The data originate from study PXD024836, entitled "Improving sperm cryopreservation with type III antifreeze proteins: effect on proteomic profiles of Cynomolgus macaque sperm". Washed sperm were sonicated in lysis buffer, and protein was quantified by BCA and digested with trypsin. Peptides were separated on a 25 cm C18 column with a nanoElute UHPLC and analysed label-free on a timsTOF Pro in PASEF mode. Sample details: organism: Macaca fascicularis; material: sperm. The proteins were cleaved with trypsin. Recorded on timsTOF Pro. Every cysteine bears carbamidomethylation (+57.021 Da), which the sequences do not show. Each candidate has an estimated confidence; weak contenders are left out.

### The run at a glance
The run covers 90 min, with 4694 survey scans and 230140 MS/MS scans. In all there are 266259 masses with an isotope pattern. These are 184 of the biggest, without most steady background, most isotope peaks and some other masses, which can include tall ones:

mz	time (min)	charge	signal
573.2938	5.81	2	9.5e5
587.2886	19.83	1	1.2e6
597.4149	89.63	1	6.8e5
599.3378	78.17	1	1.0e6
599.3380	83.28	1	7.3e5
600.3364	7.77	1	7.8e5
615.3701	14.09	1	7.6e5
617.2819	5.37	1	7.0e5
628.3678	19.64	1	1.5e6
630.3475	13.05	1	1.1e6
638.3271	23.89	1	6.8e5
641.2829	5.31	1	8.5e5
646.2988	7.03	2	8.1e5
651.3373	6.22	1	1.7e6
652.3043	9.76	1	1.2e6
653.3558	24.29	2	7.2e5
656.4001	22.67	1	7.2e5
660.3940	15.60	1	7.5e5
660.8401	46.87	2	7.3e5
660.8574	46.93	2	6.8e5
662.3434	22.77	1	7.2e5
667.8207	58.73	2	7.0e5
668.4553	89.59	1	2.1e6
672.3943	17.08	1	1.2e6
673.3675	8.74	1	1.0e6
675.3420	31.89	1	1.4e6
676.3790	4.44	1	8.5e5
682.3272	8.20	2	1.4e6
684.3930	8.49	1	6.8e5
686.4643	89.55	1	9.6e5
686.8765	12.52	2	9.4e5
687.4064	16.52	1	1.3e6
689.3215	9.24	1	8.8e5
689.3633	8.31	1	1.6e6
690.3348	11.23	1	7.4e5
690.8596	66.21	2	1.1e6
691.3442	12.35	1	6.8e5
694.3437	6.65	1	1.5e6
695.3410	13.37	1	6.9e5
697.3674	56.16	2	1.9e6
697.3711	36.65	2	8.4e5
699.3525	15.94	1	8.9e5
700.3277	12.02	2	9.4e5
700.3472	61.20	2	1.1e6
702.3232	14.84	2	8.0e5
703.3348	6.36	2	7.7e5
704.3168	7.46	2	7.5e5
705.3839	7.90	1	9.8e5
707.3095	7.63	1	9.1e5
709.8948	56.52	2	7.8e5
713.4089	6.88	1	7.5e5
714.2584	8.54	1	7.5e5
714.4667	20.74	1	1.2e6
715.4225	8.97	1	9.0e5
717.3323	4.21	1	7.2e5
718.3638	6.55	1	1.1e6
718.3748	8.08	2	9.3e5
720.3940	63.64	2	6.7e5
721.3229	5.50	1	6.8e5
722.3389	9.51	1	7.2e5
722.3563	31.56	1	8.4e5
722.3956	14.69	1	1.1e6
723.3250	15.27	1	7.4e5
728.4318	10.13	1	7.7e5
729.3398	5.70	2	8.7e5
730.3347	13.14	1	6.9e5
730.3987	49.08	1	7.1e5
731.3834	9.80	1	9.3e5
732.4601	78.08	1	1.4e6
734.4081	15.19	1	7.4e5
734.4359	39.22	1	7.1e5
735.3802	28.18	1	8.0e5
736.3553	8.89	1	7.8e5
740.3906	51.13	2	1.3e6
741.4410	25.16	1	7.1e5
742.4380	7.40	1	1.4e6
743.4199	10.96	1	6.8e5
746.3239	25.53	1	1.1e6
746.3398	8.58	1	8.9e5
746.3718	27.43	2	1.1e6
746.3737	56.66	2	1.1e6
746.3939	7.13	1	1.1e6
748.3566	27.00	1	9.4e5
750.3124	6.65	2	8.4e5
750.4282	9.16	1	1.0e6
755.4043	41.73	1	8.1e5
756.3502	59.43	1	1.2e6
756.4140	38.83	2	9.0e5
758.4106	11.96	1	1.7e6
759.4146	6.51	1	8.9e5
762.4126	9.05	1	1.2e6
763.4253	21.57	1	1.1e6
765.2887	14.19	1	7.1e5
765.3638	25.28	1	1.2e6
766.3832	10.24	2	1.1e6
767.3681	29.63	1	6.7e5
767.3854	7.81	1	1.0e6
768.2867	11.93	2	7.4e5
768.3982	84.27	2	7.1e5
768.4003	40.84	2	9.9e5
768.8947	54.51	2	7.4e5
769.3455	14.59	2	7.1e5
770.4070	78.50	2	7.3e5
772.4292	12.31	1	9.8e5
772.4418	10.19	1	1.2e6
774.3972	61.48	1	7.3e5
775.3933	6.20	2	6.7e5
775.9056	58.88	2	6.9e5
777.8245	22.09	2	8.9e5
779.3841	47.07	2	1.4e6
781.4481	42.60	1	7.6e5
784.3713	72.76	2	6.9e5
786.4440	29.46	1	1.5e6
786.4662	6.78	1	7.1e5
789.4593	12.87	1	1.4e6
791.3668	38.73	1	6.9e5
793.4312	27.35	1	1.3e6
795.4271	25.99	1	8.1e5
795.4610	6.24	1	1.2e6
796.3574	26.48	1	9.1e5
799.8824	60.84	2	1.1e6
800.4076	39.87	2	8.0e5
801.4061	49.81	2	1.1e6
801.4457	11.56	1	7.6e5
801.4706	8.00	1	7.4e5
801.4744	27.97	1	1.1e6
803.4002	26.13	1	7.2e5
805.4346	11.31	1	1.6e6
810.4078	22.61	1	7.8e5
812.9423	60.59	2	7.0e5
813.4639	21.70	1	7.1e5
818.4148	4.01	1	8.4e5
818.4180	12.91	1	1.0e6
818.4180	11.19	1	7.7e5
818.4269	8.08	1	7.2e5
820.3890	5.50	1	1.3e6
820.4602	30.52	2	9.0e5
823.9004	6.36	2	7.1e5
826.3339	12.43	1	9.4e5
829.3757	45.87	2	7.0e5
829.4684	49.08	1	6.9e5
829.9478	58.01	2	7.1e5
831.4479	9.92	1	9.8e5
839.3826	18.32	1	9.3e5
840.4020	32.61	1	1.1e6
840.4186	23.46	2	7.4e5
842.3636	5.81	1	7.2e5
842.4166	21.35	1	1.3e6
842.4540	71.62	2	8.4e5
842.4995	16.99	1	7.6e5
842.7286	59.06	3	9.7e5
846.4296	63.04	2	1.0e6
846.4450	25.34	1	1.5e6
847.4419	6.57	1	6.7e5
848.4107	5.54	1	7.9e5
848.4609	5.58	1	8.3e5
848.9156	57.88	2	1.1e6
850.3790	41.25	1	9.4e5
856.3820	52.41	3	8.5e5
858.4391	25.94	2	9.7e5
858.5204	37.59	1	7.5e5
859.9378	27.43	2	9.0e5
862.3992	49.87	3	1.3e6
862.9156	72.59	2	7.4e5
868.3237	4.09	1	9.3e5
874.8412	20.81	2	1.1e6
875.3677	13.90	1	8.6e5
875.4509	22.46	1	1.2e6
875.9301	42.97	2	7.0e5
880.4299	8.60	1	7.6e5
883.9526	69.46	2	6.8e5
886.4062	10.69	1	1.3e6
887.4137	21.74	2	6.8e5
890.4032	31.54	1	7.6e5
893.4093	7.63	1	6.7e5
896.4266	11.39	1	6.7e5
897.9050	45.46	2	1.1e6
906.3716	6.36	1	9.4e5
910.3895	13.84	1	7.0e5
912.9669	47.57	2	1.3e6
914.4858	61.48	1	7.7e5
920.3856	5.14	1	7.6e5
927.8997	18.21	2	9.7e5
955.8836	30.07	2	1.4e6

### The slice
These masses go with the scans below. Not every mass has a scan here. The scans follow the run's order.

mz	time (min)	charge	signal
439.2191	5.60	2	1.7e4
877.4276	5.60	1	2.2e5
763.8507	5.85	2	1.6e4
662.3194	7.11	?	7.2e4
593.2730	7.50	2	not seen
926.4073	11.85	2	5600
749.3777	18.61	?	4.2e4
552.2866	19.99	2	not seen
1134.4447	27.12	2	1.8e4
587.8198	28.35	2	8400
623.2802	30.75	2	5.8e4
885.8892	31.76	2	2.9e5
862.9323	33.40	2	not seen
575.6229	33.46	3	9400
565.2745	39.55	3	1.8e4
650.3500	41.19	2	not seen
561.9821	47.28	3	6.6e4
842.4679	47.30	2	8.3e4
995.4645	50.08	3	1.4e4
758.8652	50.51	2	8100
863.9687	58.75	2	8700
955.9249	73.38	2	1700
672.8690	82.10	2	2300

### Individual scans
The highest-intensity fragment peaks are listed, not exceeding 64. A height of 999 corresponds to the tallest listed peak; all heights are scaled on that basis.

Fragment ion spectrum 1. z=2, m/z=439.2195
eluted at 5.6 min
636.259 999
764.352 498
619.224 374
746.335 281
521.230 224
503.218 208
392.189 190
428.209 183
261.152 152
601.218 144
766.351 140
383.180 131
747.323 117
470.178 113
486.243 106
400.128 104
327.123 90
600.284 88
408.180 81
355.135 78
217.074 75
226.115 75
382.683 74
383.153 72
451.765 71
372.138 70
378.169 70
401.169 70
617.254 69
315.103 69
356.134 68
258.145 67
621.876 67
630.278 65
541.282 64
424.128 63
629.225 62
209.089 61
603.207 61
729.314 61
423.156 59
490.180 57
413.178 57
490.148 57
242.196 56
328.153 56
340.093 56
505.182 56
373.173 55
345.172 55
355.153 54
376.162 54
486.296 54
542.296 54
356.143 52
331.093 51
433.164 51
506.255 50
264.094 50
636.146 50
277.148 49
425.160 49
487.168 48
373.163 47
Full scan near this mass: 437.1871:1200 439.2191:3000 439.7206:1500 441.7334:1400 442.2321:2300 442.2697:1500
Assigned peaks: 261.152 y2, 382.683 y6^2, 392.189 y3, 486.243 b4, 503.218 y4-18, 521.230 y4, 619.224 y5-17, 636.259 y5, 746.335 y6-18, 747.323 y6-17, 764.352 y6
Proposed peptides: {"LKDEMNK": "99%"}

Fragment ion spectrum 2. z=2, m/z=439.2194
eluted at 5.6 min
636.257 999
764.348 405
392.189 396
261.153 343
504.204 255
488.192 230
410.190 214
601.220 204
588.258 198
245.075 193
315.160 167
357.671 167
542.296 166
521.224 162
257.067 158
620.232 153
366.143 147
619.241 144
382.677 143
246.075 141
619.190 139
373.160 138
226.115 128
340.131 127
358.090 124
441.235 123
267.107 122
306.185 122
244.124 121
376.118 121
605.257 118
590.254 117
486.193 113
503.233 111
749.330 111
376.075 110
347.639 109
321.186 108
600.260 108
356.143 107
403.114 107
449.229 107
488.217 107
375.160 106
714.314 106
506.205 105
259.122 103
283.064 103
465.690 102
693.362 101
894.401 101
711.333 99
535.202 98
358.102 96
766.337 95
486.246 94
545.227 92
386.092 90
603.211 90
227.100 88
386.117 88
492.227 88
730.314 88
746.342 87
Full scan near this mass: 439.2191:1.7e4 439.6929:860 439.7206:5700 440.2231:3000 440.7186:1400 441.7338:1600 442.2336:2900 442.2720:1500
The same precursor as scan 1 and at about the same time. Recurring here: that scan's b4, y2, y3, y4, y5, y6 and y6^2.
Assigned peaks: 244.124 y2-17, 261.153 y2, 375.160 y3-17, 382.677 y6^2, 392.189 y3, 486.246 b4, 504.204 y4-17, 521.224 y4, 600.260 b5-17, 636.257 y5, 746.342 y6-18, 764.348 y6
Proposed peptides: {"LKDEMNK": "90%"}

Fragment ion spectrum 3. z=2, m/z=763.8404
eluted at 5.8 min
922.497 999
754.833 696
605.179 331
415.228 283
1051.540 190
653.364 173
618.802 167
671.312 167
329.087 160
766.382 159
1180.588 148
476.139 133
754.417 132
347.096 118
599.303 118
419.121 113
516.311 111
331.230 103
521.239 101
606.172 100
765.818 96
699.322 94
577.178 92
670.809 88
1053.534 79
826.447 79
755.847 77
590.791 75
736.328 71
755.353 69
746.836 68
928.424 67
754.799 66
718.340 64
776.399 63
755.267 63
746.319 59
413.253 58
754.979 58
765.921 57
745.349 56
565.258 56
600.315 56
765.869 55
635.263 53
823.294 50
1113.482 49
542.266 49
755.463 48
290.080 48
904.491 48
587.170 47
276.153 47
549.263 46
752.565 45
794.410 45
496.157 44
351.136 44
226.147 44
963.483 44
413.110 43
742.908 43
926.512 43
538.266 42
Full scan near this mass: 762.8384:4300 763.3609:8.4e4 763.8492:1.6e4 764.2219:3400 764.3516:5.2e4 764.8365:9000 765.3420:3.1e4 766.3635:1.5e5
Assigned peaks: 329.087 b3-18, 331.230 y3, 347.096 b3, 419.121 internal CEE, 476.139 b4, 516.311 y5, 521.239 internal PATHN, 587.170 b5-18, 590.791 y11^2, 605.179 b5, 653.364 y6, 670.809 y12^2, 699.322 y13^2, 754.417 y7, 754.833 p-18^2, 755.267 b7-18, 904.491 y9-18, 922.497 y9, 1051.540 y10, 1180.588 y11
Proposed peptides: {"EGCEEPATHNALAK": "99%"}

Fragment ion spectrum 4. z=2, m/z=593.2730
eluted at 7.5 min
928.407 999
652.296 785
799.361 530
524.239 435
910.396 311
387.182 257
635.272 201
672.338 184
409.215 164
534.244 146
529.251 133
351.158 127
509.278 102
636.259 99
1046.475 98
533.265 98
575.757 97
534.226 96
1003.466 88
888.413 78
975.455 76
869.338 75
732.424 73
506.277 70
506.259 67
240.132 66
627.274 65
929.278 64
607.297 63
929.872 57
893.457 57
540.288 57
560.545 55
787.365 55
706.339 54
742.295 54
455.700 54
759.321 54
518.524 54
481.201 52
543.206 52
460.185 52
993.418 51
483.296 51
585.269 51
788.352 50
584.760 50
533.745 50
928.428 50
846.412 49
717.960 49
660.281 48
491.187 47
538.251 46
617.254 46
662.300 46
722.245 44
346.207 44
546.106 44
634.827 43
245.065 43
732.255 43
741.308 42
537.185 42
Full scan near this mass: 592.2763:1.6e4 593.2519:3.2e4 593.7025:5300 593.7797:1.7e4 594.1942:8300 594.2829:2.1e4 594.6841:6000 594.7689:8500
Assigned peaks: 240.132 b2-18, 387.182 b3, 409.215 y3, 455.700 y7-18^2, 524.239 y4, 533.265 internal KEFQ, 534.244 b4, 584.760 p-17^2, 635.272 y5-17, 652.296 y5, 662.300 b5, 759.321 b6-18, 799.361 y6, 910.396 y7-18, 928.407 y7, 993.418 b8-18
Proposed peptides: {"EKEFQDYAR": "99%"}

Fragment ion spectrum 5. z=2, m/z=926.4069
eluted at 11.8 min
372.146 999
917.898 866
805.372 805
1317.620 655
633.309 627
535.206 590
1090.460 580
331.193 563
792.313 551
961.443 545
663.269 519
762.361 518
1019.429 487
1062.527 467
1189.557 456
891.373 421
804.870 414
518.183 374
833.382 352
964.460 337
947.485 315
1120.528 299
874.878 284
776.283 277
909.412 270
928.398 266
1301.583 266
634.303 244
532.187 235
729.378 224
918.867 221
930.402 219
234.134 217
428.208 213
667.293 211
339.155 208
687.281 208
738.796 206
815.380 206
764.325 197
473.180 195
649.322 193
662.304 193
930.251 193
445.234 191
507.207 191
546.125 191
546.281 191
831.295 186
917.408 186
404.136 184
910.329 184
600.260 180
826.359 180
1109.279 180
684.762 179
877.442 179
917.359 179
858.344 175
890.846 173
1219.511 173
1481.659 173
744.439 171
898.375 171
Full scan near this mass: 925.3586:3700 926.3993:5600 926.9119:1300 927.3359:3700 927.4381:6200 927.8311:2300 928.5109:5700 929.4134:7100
Assigned peaks: 331.193 y3, 372.146 b3, 428.208 y4-17, 445.234 y4, 518.183 b4-17, 535.206 b4, 546.281 y5, 633.309 y6, 663.269 b5, 762.361 y7, 792.313 b6, 804.870 y14^2, 815.380 y8-18, 833.382 y8, 891.373 b7, 917.408 p-18^2, 917.898 p-17^2, 961.443 y9, 1019.429 b8, 1090.460 b9, 1189.557 y11, 1219.511 b10, 1317.620 y12
Proposed peptides: {"DQQYQEVQAESTNPSK": "99%"}

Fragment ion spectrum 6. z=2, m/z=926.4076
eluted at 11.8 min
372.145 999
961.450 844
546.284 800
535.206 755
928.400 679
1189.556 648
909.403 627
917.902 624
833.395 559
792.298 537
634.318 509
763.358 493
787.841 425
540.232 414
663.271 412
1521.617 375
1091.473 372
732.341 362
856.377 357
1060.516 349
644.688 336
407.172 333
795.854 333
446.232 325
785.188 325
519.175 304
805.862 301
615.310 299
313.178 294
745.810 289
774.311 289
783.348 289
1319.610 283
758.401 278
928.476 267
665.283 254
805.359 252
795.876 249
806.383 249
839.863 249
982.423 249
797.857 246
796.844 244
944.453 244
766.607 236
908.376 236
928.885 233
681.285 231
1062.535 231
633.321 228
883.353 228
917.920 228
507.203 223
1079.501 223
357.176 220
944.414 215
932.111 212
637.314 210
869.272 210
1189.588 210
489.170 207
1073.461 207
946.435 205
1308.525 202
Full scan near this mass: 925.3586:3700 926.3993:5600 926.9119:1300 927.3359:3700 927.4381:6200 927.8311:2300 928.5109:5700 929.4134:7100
The same precursor as scan 5 and at about the same time. The peaks in common include that scan's b4, b5, b6, y5, y6, y8, y9 and y11.
Assigned peaks: 313.178 y3-18, 357.176 internal QEV, 372.145 b3, 535.206 b4, 546.284 y5, 615.310 y6-18, 633.321 y6, 663.271 b5, 732.341 y13-17^2, 774.311 b6-18, 792.298 b6, 795.876 y14-18^2, 833.395 y8, 917.902 p-17^2, 944.414 y9-17, 961.450 y9, 1060.516 y10, 1073.461 b9-17, 1189.556 y11, 1521.617 b13
Proposed peptides: {"DQQYQEVQAESTNPSK": "99%"}

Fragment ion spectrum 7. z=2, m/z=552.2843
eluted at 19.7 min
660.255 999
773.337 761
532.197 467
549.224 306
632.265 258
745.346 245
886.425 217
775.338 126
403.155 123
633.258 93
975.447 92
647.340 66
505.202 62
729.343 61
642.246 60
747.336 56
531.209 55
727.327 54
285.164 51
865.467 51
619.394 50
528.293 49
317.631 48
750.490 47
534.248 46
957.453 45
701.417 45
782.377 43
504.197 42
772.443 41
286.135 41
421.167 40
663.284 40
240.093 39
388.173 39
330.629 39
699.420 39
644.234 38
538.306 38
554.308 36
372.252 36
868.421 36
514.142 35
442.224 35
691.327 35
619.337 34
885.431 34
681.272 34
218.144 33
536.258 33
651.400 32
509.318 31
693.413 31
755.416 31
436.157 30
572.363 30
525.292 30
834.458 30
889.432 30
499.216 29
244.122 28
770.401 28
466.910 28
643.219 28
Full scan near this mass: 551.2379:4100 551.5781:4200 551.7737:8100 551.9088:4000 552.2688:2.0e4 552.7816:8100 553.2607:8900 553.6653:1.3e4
Assigned peaks: none made
Proposed peptides: unidentified

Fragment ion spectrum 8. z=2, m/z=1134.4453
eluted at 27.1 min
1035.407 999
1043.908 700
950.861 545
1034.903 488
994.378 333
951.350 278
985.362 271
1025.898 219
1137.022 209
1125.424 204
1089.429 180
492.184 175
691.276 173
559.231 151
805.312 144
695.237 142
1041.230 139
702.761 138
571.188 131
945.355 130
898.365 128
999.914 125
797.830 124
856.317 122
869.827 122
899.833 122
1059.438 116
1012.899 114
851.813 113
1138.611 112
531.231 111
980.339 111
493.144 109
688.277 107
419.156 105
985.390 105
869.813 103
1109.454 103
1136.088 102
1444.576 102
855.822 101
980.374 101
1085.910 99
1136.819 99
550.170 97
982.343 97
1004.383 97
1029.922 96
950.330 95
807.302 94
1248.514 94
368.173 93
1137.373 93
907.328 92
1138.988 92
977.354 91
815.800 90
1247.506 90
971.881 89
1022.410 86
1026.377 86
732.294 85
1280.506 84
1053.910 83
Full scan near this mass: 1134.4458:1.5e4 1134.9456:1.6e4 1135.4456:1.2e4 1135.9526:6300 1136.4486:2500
Assigned peaks: 368.173 y3, 559.231 b6, 688.277 b7, 691.276 y5, 732.294 b14^2, 805.312 y6, 950.861 b17^2, 985.362 b18-18^2, 994.378 b18^2, 1034.903 b19-18^2, 1035.407 b19-17^2, 1043.908 b19^2, 1089.429 b10, 1247.506 b12, 1248.514 b12 iso1, 1280.506 y11
Proposed peptides: {"VGDTEGEYHTASSENCYSVY": "99%"}

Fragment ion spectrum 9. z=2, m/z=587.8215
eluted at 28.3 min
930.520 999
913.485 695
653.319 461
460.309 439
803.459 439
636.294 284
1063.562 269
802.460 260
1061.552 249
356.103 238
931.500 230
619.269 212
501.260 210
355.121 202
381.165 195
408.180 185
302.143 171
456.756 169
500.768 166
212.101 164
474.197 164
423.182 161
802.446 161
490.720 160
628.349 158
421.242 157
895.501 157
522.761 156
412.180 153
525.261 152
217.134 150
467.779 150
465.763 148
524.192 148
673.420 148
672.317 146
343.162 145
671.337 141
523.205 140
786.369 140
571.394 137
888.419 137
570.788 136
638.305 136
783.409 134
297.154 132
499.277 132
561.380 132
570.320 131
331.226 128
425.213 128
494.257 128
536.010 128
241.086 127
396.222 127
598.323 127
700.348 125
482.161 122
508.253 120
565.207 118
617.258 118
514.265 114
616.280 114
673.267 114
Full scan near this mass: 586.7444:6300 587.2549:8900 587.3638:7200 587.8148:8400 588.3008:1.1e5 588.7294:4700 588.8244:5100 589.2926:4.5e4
Assigned peaks: 217.134 a2, 456.756 y8-18^2, 460.309 y4, 465.763 y8^2, 673.420 y6, 802.460 y7, 913.485 y8-17, 930.520 y8, 1061.552 y9
Proposed peptides: {"IMQENVSLIK": "99%"}

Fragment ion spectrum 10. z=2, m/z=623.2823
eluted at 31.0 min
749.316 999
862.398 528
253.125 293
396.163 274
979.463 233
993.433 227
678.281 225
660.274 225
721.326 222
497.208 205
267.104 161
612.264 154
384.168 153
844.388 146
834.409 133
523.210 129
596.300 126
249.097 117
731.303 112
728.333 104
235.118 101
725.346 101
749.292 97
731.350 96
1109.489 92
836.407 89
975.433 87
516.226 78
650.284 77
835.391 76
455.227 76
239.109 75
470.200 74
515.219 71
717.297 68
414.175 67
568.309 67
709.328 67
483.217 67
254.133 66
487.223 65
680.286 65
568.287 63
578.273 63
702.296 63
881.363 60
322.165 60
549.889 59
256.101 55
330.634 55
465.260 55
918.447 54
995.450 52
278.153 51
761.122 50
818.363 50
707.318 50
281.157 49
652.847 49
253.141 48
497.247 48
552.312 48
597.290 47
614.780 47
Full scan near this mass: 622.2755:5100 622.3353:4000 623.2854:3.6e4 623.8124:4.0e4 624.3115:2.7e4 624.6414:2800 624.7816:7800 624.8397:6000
Assigned peaks: 235.118 y2-18, 239.109 a2, 249.097 b2-18, 253.125 y2, 267.104 b2, 330.634 b5-18^2, 384.168 y3, 396.163 b3-18, 414.175 b3, 483.217 internal FTYA, 487.223 a4, 497.208 b4-18, 497.247 y4, 515.219 b4, 568.287 y5, 614.780 p-17^2, 650.284 a5, 660.274 b5-18, 678.281 b5, 721.326 a6, 731.303 b6-18, 731.350 y6, 749.316 b6, 834.409 a7, 844.388 b7-18, 862.398 b7, 975.433 b8-18, 979.463 y8, 993.433 b8
Proposed peptides: {"HEFTYALMPH": "99%"}

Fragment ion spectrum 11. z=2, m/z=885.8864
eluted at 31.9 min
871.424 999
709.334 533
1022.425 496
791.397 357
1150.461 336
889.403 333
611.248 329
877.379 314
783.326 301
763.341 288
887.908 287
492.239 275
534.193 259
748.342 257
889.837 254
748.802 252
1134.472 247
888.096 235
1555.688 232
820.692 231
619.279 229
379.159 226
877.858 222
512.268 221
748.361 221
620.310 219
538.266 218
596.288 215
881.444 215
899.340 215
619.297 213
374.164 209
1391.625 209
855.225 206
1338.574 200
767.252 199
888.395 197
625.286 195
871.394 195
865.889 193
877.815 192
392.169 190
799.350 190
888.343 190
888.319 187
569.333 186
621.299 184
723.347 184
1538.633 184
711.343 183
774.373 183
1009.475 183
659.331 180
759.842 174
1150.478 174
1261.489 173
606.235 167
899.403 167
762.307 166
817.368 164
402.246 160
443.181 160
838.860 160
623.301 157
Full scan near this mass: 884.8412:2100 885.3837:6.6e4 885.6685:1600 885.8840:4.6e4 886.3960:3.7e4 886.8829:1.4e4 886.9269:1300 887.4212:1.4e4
Assigned peaks: 374.164 b4, 402.246 y3, 534.193 b5, 619.297 y9^2, 709.334 y5, 762.307 b7, 763.341 y11^2, 877.379 p-17^2, 1009.475 y7
Proposed peptides: {"SSAQCIDEK[Carbamyl]CFNLR": "35%"}

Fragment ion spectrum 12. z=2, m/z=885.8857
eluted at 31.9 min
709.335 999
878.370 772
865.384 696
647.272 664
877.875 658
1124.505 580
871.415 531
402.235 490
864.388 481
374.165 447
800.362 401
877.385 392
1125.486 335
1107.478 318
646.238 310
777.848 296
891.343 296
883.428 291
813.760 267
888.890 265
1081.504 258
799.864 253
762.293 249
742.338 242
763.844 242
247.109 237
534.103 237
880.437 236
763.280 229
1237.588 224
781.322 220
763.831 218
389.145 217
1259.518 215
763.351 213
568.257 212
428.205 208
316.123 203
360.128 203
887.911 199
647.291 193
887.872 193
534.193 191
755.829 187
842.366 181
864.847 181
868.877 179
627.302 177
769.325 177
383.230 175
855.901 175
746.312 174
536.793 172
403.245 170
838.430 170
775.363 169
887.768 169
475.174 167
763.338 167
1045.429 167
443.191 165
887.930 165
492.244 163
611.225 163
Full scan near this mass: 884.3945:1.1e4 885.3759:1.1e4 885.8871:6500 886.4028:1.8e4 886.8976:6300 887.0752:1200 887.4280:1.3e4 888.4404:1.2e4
Assigned peaks: 360.128 internal AQC, 374.165 b4, 389.145 internal CID, 534.193 b5, 647.272 b6, 709.335 y5, 763.338 y11^2, 763.844 y11^2 iso1, 877.385 p-17^2, 880.437 y6, 891.343 b8, 1107.478 y8-17, 1124.505 y8, 1237.588 y9
Proposed peptides: {"SSAQCIDEK[Carbamyl]CFNLR": "40%"}

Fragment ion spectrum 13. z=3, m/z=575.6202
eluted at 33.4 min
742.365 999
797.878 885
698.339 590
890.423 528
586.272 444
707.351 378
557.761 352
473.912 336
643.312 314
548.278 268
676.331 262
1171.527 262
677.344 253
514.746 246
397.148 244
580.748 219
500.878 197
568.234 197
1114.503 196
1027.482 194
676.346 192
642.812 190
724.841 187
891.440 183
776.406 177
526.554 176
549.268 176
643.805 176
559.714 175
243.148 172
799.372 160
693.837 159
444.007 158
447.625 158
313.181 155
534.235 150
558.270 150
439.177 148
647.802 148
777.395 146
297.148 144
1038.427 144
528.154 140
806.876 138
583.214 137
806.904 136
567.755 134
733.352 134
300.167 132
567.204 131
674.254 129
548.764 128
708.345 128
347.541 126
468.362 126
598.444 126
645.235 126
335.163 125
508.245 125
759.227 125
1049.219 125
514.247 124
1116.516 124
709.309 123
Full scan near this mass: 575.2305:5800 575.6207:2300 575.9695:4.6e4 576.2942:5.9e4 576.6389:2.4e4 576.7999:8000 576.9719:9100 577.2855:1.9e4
Assigned peaks: 313.181 b3, 514.247 y8^2, 548.278 y4, 557.761 y9^2, 586.272 y10^2, 642.812 y11^2, 676.331 y5, 733.352 y13-18^2, 742.365 y13^2, 797.878 y14-17^2, 890.423 y7, 1027.482 y8, 1114.503 y9, 1171.527 y10
Proposed peptides: {"LQAQLGSHDVQEMLR": "99%"}

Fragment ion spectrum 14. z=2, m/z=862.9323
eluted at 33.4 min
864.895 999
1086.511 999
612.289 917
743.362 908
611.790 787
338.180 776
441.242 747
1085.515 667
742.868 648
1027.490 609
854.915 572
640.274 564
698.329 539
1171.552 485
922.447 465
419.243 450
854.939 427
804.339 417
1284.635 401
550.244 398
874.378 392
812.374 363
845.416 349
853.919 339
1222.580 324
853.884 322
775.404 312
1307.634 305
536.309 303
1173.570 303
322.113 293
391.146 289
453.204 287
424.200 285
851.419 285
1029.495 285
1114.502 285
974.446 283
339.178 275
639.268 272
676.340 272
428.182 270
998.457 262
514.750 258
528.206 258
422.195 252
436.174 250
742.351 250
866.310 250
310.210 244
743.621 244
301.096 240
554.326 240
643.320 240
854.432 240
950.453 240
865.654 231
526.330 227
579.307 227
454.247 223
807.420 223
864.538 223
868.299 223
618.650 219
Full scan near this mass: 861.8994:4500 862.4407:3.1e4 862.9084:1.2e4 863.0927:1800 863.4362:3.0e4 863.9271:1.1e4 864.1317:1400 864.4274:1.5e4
The same neutral mass as scan 13, at another charge and at about the same time. Shared peaks include scan 13's y5, y8, y9, y10 and y13^2.
Assigned peaks: 419.243 y3, 441.242 b4, 526.330 a5, 536.309 b5-18, 554.326 b5, 676.340 y5, 698.329 y12-17^2, 742.351 y13^2, 775.404 y6, 853.919 p-18^2, 854.432 p-17^2, 854.939 p-17^2 iso1, 950.453 b9, 1027.490 y8, 1114.502 y9, 1171.552 y10, 1284.635 y11
Proposed peptides: {"LQAQLGSHDVQEMLR": "90%"}
Apparently also in the isolation window: GCTALHYAVLADDYR/2 at m/z 862.90, with 338.180 y2, 453.204 y3, 639.268 y5, 851.419 y7, 874.378 b8, 1085.515 y9, 1222.580 y10

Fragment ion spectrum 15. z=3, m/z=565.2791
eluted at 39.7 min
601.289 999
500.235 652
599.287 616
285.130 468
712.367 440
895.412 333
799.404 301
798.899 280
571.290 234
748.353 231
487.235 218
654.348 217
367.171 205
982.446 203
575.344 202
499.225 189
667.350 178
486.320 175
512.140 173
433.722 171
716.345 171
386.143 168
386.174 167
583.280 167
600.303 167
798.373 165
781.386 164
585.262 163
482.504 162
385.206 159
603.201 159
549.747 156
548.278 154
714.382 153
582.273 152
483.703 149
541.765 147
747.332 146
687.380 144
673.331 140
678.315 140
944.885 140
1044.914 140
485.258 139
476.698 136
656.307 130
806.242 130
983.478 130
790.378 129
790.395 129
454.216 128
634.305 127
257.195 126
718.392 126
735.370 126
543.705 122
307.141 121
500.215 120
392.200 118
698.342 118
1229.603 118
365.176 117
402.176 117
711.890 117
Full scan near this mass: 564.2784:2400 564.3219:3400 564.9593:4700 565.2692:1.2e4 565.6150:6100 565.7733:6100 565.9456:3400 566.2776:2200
Assigned peaks: 500.215 b4, 500.235 y4, 548.278 y9^2, 571.290 a5, 582.273 b5-17, 583.280 y5-18, 599.287 b5, 601.289 y5, 712.367 b6, 748.353 y6, 781.386 b7-18, 790.395 y13^2, 799.404 b7, 895.412 y7, 982.446 y8
Proposed peptides: {"NTFHVISFFTSEHK": "90%"}

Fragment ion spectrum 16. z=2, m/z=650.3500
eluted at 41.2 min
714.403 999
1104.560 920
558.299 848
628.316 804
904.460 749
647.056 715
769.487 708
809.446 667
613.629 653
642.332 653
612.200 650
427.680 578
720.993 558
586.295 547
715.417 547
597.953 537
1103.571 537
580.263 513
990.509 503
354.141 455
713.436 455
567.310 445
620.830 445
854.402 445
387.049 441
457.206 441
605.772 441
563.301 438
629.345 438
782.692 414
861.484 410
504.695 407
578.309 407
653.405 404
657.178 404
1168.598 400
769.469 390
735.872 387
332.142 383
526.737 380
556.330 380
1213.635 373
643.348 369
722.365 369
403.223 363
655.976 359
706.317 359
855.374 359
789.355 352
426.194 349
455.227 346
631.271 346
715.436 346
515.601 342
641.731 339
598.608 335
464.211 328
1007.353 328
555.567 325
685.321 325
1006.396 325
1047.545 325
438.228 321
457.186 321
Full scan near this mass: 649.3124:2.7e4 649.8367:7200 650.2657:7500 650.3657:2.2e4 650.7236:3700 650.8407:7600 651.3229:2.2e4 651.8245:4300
Assigned peaks: 403.223 y3, 558.299 a7, 586.295 b7, 714.403 y6, 861.484 y7, 1103.571 y11
Proposed peptides: {"PVGGGAFPTIVER": "65%"}

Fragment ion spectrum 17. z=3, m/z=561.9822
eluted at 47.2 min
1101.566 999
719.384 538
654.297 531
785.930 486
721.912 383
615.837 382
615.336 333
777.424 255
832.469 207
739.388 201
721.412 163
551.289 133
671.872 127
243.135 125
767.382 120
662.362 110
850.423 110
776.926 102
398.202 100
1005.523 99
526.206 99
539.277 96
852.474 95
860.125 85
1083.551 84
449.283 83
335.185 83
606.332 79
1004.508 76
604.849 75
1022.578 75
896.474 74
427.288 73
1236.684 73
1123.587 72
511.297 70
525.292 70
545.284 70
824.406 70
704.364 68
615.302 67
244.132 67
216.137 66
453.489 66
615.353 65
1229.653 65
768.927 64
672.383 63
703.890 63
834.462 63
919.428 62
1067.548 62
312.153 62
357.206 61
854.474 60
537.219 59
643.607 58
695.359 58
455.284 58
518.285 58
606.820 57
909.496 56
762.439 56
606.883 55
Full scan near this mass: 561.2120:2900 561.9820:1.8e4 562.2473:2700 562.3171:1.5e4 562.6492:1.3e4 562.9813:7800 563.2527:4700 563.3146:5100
Assigned peaks: 216.137 y2-18, 243.135 b2, 335.185 y3, 398.202 internal KPGD, 427.288 a4, 455.284 b4, 539.277 internal PGDLGV, 545.284 y5-18, 551.289 y11^2, 606.332 y12-18^2, 606.820 y12-17^2, 615.336 y12^2, 615.837 y12^2 iso1, 662.362 y6, 671.872 y13^2, 719.384 y7, 721.412 y14^2, 776.926 y15-18^2, 777.424 y15-17^2, 785.930 y15^2, 832.469 y8, 834.462 b8-18, 852.474 b8, 1004.508 y10, 1022.578 b10, 1083.551 y11-18, 1101.566 y11, 1229.653 y12, 1236.684 b12
Proposed peptides: {"IEVIKPGDLGVDLTSK": "99%"}

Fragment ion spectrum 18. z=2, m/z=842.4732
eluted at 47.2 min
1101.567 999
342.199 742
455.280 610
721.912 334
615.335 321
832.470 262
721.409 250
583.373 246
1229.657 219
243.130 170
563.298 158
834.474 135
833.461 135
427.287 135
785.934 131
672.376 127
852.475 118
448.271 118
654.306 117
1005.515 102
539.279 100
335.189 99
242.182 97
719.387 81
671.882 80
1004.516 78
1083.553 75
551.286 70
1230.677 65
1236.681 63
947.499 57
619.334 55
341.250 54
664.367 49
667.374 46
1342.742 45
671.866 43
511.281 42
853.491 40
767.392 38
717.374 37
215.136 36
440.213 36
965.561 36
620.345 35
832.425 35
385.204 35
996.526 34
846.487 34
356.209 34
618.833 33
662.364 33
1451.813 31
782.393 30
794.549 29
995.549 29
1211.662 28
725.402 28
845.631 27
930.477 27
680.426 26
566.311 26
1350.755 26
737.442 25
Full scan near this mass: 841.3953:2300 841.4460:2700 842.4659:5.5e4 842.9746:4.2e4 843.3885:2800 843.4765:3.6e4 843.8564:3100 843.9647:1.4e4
The same neutral mass as scan 17, at another charge and at about the same time. Shared peaks include scan 17's y10, y11, y11^2, y12, y12^2, y13^2, y14^2 and y15^2.
Assigned peaks: 215.136 a2, 242.182 internal IK, 243.130 b2, 335.189 y3, 341.250 internal VIK, 342.199 b3, 385.204 internal DLGV, 427.287 a4, 440.213 internal PGDLG, 448.271 y4, 455.280 b4, 539.279 internal PGDLGV, 551.286 y11^2, 563.298 y5, 583.373 b5, 615.335 y12^2, 618.833 b12^2, 662.364 y6, 671.882 y13^2, 680.426 b6, 719.387 y7, 721.409 y14^2, 721.912 y14^2 iso1, 737.442 b7, 785.934 y15^2, 832.470 y8, 833.461 p-18^2, 852.475 b8, 930.477 y9-17, 947.499 y9, 965.561 b9, 1004.516 y10, 1083.553 y11-18, 1101.567 y11, 1211.662 y12-18, 1229.657 y12, 1236.681 b12, 1342.742 y13
Proposed peptides: {"IEVIKPGDLGVDLTSK": "99%"}

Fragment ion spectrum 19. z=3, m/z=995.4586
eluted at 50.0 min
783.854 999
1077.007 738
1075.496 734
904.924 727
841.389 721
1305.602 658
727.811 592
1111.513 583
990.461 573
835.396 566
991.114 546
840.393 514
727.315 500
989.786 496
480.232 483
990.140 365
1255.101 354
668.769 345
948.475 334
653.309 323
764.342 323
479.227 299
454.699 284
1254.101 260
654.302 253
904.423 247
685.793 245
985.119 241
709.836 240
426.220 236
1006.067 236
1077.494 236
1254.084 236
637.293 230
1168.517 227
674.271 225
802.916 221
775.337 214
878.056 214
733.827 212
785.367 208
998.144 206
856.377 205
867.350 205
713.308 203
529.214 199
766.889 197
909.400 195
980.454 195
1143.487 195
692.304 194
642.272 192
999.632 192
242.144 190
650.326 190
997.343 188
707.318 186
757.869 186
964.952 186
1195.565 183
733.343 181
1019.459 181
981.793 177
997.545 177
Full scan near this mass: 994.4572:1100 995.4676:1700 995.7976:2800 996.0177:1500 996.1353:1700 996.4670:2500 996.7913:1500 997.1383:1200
Assigned peaks: 454.699 b9^2, 479.227 y4, 653.309 y12^2, 709.836 y13^2, 727.315 b14^2, 727.811 b14^2 iso1, 757.869 y14-17^2, 764.342 y7, 775.337 b15-17^2, 783.854 b15^2, 835.396 y8, 840.393 b16^2, 904.423 b17^2, 948.475 y9, 989.786 p-17^3, 1075.496 b20^2, 1168.517 b22^2, 1195.565 b23-17^2, 1305.602 y12
Proposed peptides: {"TPGAVNACHISCNALLQDNIADAVTCAK": "90%"}

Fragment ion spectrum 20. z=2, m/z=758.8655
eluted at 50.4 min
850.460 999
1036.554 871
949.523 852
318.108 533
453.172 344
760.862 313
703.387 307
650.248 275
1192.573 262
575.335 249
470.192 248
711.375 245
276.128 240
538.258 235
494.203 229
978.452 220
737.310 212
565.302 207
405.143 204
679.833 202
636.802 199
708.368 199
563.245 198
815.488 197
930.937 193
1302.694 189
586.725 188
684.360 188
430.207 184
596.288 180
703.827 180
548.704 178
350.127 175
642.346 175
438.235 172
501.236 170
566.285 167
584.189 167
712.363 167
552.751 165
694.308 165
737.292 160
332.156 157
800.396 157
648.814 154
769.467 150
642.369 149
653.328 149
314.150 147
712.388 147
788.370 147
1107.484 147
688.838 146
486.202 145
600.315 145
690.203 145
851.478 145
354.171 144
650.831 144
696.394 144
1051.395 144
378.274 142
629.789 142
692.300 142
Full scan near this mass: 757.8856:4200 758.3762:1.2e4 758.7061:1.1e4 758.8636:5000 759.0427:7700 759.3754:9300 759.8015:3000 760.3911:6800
Assigned peaks: 318.108 b3, 575.335 y5, 600.315 y10^2, 648.814 y11-18^2, 703.387 y6, 850.460 y7, 949.523 y8, 1036.554 y9
Proposed peptides: {"MADYSVFQVEISK": "99%"}

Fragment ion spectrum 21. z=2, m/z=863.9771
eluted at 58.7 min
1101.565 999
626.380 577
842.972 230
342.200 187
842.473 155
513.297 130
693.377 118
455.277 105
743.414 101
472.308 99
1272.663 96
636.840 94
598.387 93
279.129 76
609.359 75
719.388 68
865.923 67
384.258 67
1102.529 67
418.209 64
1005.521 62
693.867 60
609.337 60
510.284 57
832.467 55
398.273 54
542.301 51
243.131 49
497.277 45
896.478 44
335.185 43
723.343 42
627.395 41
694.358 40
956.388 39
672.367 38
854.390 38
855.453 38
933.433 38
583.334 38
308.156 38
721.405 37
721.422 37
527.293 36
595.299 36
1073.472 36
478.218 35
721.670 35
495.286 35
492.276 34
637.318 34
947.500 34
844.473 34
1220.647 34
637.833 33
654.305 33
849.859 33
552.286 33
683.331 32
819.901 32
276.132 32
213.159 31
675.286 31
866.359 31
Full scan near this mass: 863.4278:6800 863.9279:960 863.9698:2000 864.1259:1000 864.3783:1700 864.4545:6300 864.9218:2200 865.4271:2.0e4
Assigned peaks: 213.159 internal VI, 243.131 b2, 335.185 y3, 342.200 b3, 384.258 internal VIK[Carbamyl], 455.277 b4, 513.297 internal EVIK[Carbamyl], 598.387 a5, 609.359 b5-17, 626.380 b5, 636.840 y12^2, 693.377 y13^2, 719.388 y7, 832.467 y8, 855.453 p-17^2, 947.500 y9, 1101.565 y11, 1272.663 y12
Proposed peptides: {"IEVIK[Carbamyl]PGDLGVDLTSK": "40%"}

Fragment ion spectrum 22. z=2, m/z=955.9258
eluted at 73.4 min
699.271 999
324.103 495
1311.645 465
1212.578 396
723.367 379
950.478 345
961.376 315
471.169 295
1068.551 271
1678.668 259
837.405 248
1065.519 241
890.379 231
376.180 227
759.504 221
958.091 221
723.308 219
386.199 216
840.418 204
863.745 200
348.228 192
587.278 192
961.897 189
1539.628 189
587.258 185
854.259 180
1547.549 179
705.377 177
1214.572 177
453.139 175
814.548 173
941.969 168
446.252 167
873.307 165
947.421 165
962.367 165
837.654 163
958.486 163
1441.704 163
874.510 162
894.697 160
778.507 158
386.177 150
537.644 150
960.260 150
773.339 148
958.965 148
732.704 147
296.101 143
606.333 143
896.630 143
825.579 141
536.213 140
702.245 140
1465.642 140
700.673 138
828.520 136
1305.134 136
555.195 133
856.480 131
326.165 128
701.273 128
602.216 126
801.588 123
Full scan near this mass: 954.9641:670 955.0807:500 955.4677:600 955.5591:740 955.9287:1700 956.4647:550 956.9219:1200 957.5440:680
Assigned peaks: 296.101 a2, 324.103 b2, 471.169 b3, 536.213 internal CFEV, 699.271 b5, 723.367 y7, 837.405 y8, 947.421 p-17^2, 950.478 y9, 961.376 b7, 1065.519 y10, 1212.578 y11, 1311.645 y12
Proposed peptides: {"YCFEVFDLNGDGFISK": "99%"}

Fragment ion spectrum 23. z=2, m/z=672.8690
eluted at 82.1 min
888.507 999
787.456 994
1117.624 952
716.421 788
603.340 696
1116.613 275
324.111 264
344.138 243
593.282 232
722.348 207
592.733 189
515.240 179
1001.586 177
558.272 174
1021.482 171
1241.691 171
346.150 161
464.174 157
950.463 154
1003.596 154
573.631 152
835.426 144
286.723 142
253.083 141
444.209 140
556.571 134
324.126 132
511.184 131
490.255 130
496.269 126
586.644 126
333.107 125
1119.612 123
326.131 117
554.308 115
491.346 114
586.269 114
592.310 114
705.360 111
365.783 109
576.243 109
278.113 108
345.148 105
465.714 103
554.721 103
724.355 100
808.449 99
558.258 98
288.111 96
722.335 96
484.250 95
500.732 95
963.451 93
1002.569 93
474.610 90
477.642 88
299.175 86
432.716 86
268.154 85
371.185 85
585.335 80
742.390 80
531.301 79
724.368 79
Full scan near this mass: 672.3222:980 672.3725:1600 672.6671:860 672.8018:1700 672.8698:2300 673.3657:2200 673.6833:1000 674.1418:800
Assigned peaks: 326.131 b3-18, 344.138 b3, 490.255 y4, 558.272 b5, 585.335 y5-18, 603.340 y5, 716.421 y6, 742.390 b7, 787.456 y7, 888.507 y8, 1001.586 y9, 1116.613 y10
Proposed peptides: {"N[Deamidated]IDLTAIISDLR": "98%"}

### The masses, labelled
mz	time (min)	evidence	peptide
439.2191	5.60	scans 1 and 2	LKDEMNK
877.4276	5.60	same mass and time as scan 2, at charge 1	LKDEMNK
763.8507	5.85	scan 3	EGCEEPATHNALAK
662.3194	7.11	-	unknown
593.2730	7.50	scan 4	EKEFQDYAR
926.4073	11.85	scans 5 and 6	DQQYQEVQAESTNPSK
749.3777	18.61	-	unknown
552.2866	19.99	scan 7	unknown
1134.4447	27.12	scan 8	VGDTEGEYHTASSENCYSVY
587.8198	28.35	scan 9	IMQENVSLIK
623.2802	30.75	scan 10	HEFTYALMPH
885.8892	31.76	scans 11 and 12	SSAQCIDEK[Carbamyl]CFNLR (only a guess)
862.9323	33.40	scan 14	LQAQLGSHDVQEMLR
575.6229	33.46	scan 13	LQAQLGSHDVQEMLR
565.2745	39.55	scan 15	NTFHVISFFTSEHK
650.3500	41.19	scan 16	PVGGGAFPTIVER (uncertain)
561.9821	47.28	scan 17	IEVIKPGDLGVDLTSK
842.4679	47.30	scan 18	IEVIKPGDLGVDLTSK
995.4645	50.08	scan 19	TPGAVNACHISCNALLQDNIADAVTCAK
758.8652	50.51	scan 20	MADYSVFQVEISK
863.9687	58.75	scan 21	IEVIK[Carbamyl]PGDLGVDLTSK (only a guess)
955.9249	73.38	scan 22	YCFEVFDLNGDGFISK
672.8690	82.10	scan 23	N[Deamidated]IDLTAIISDLR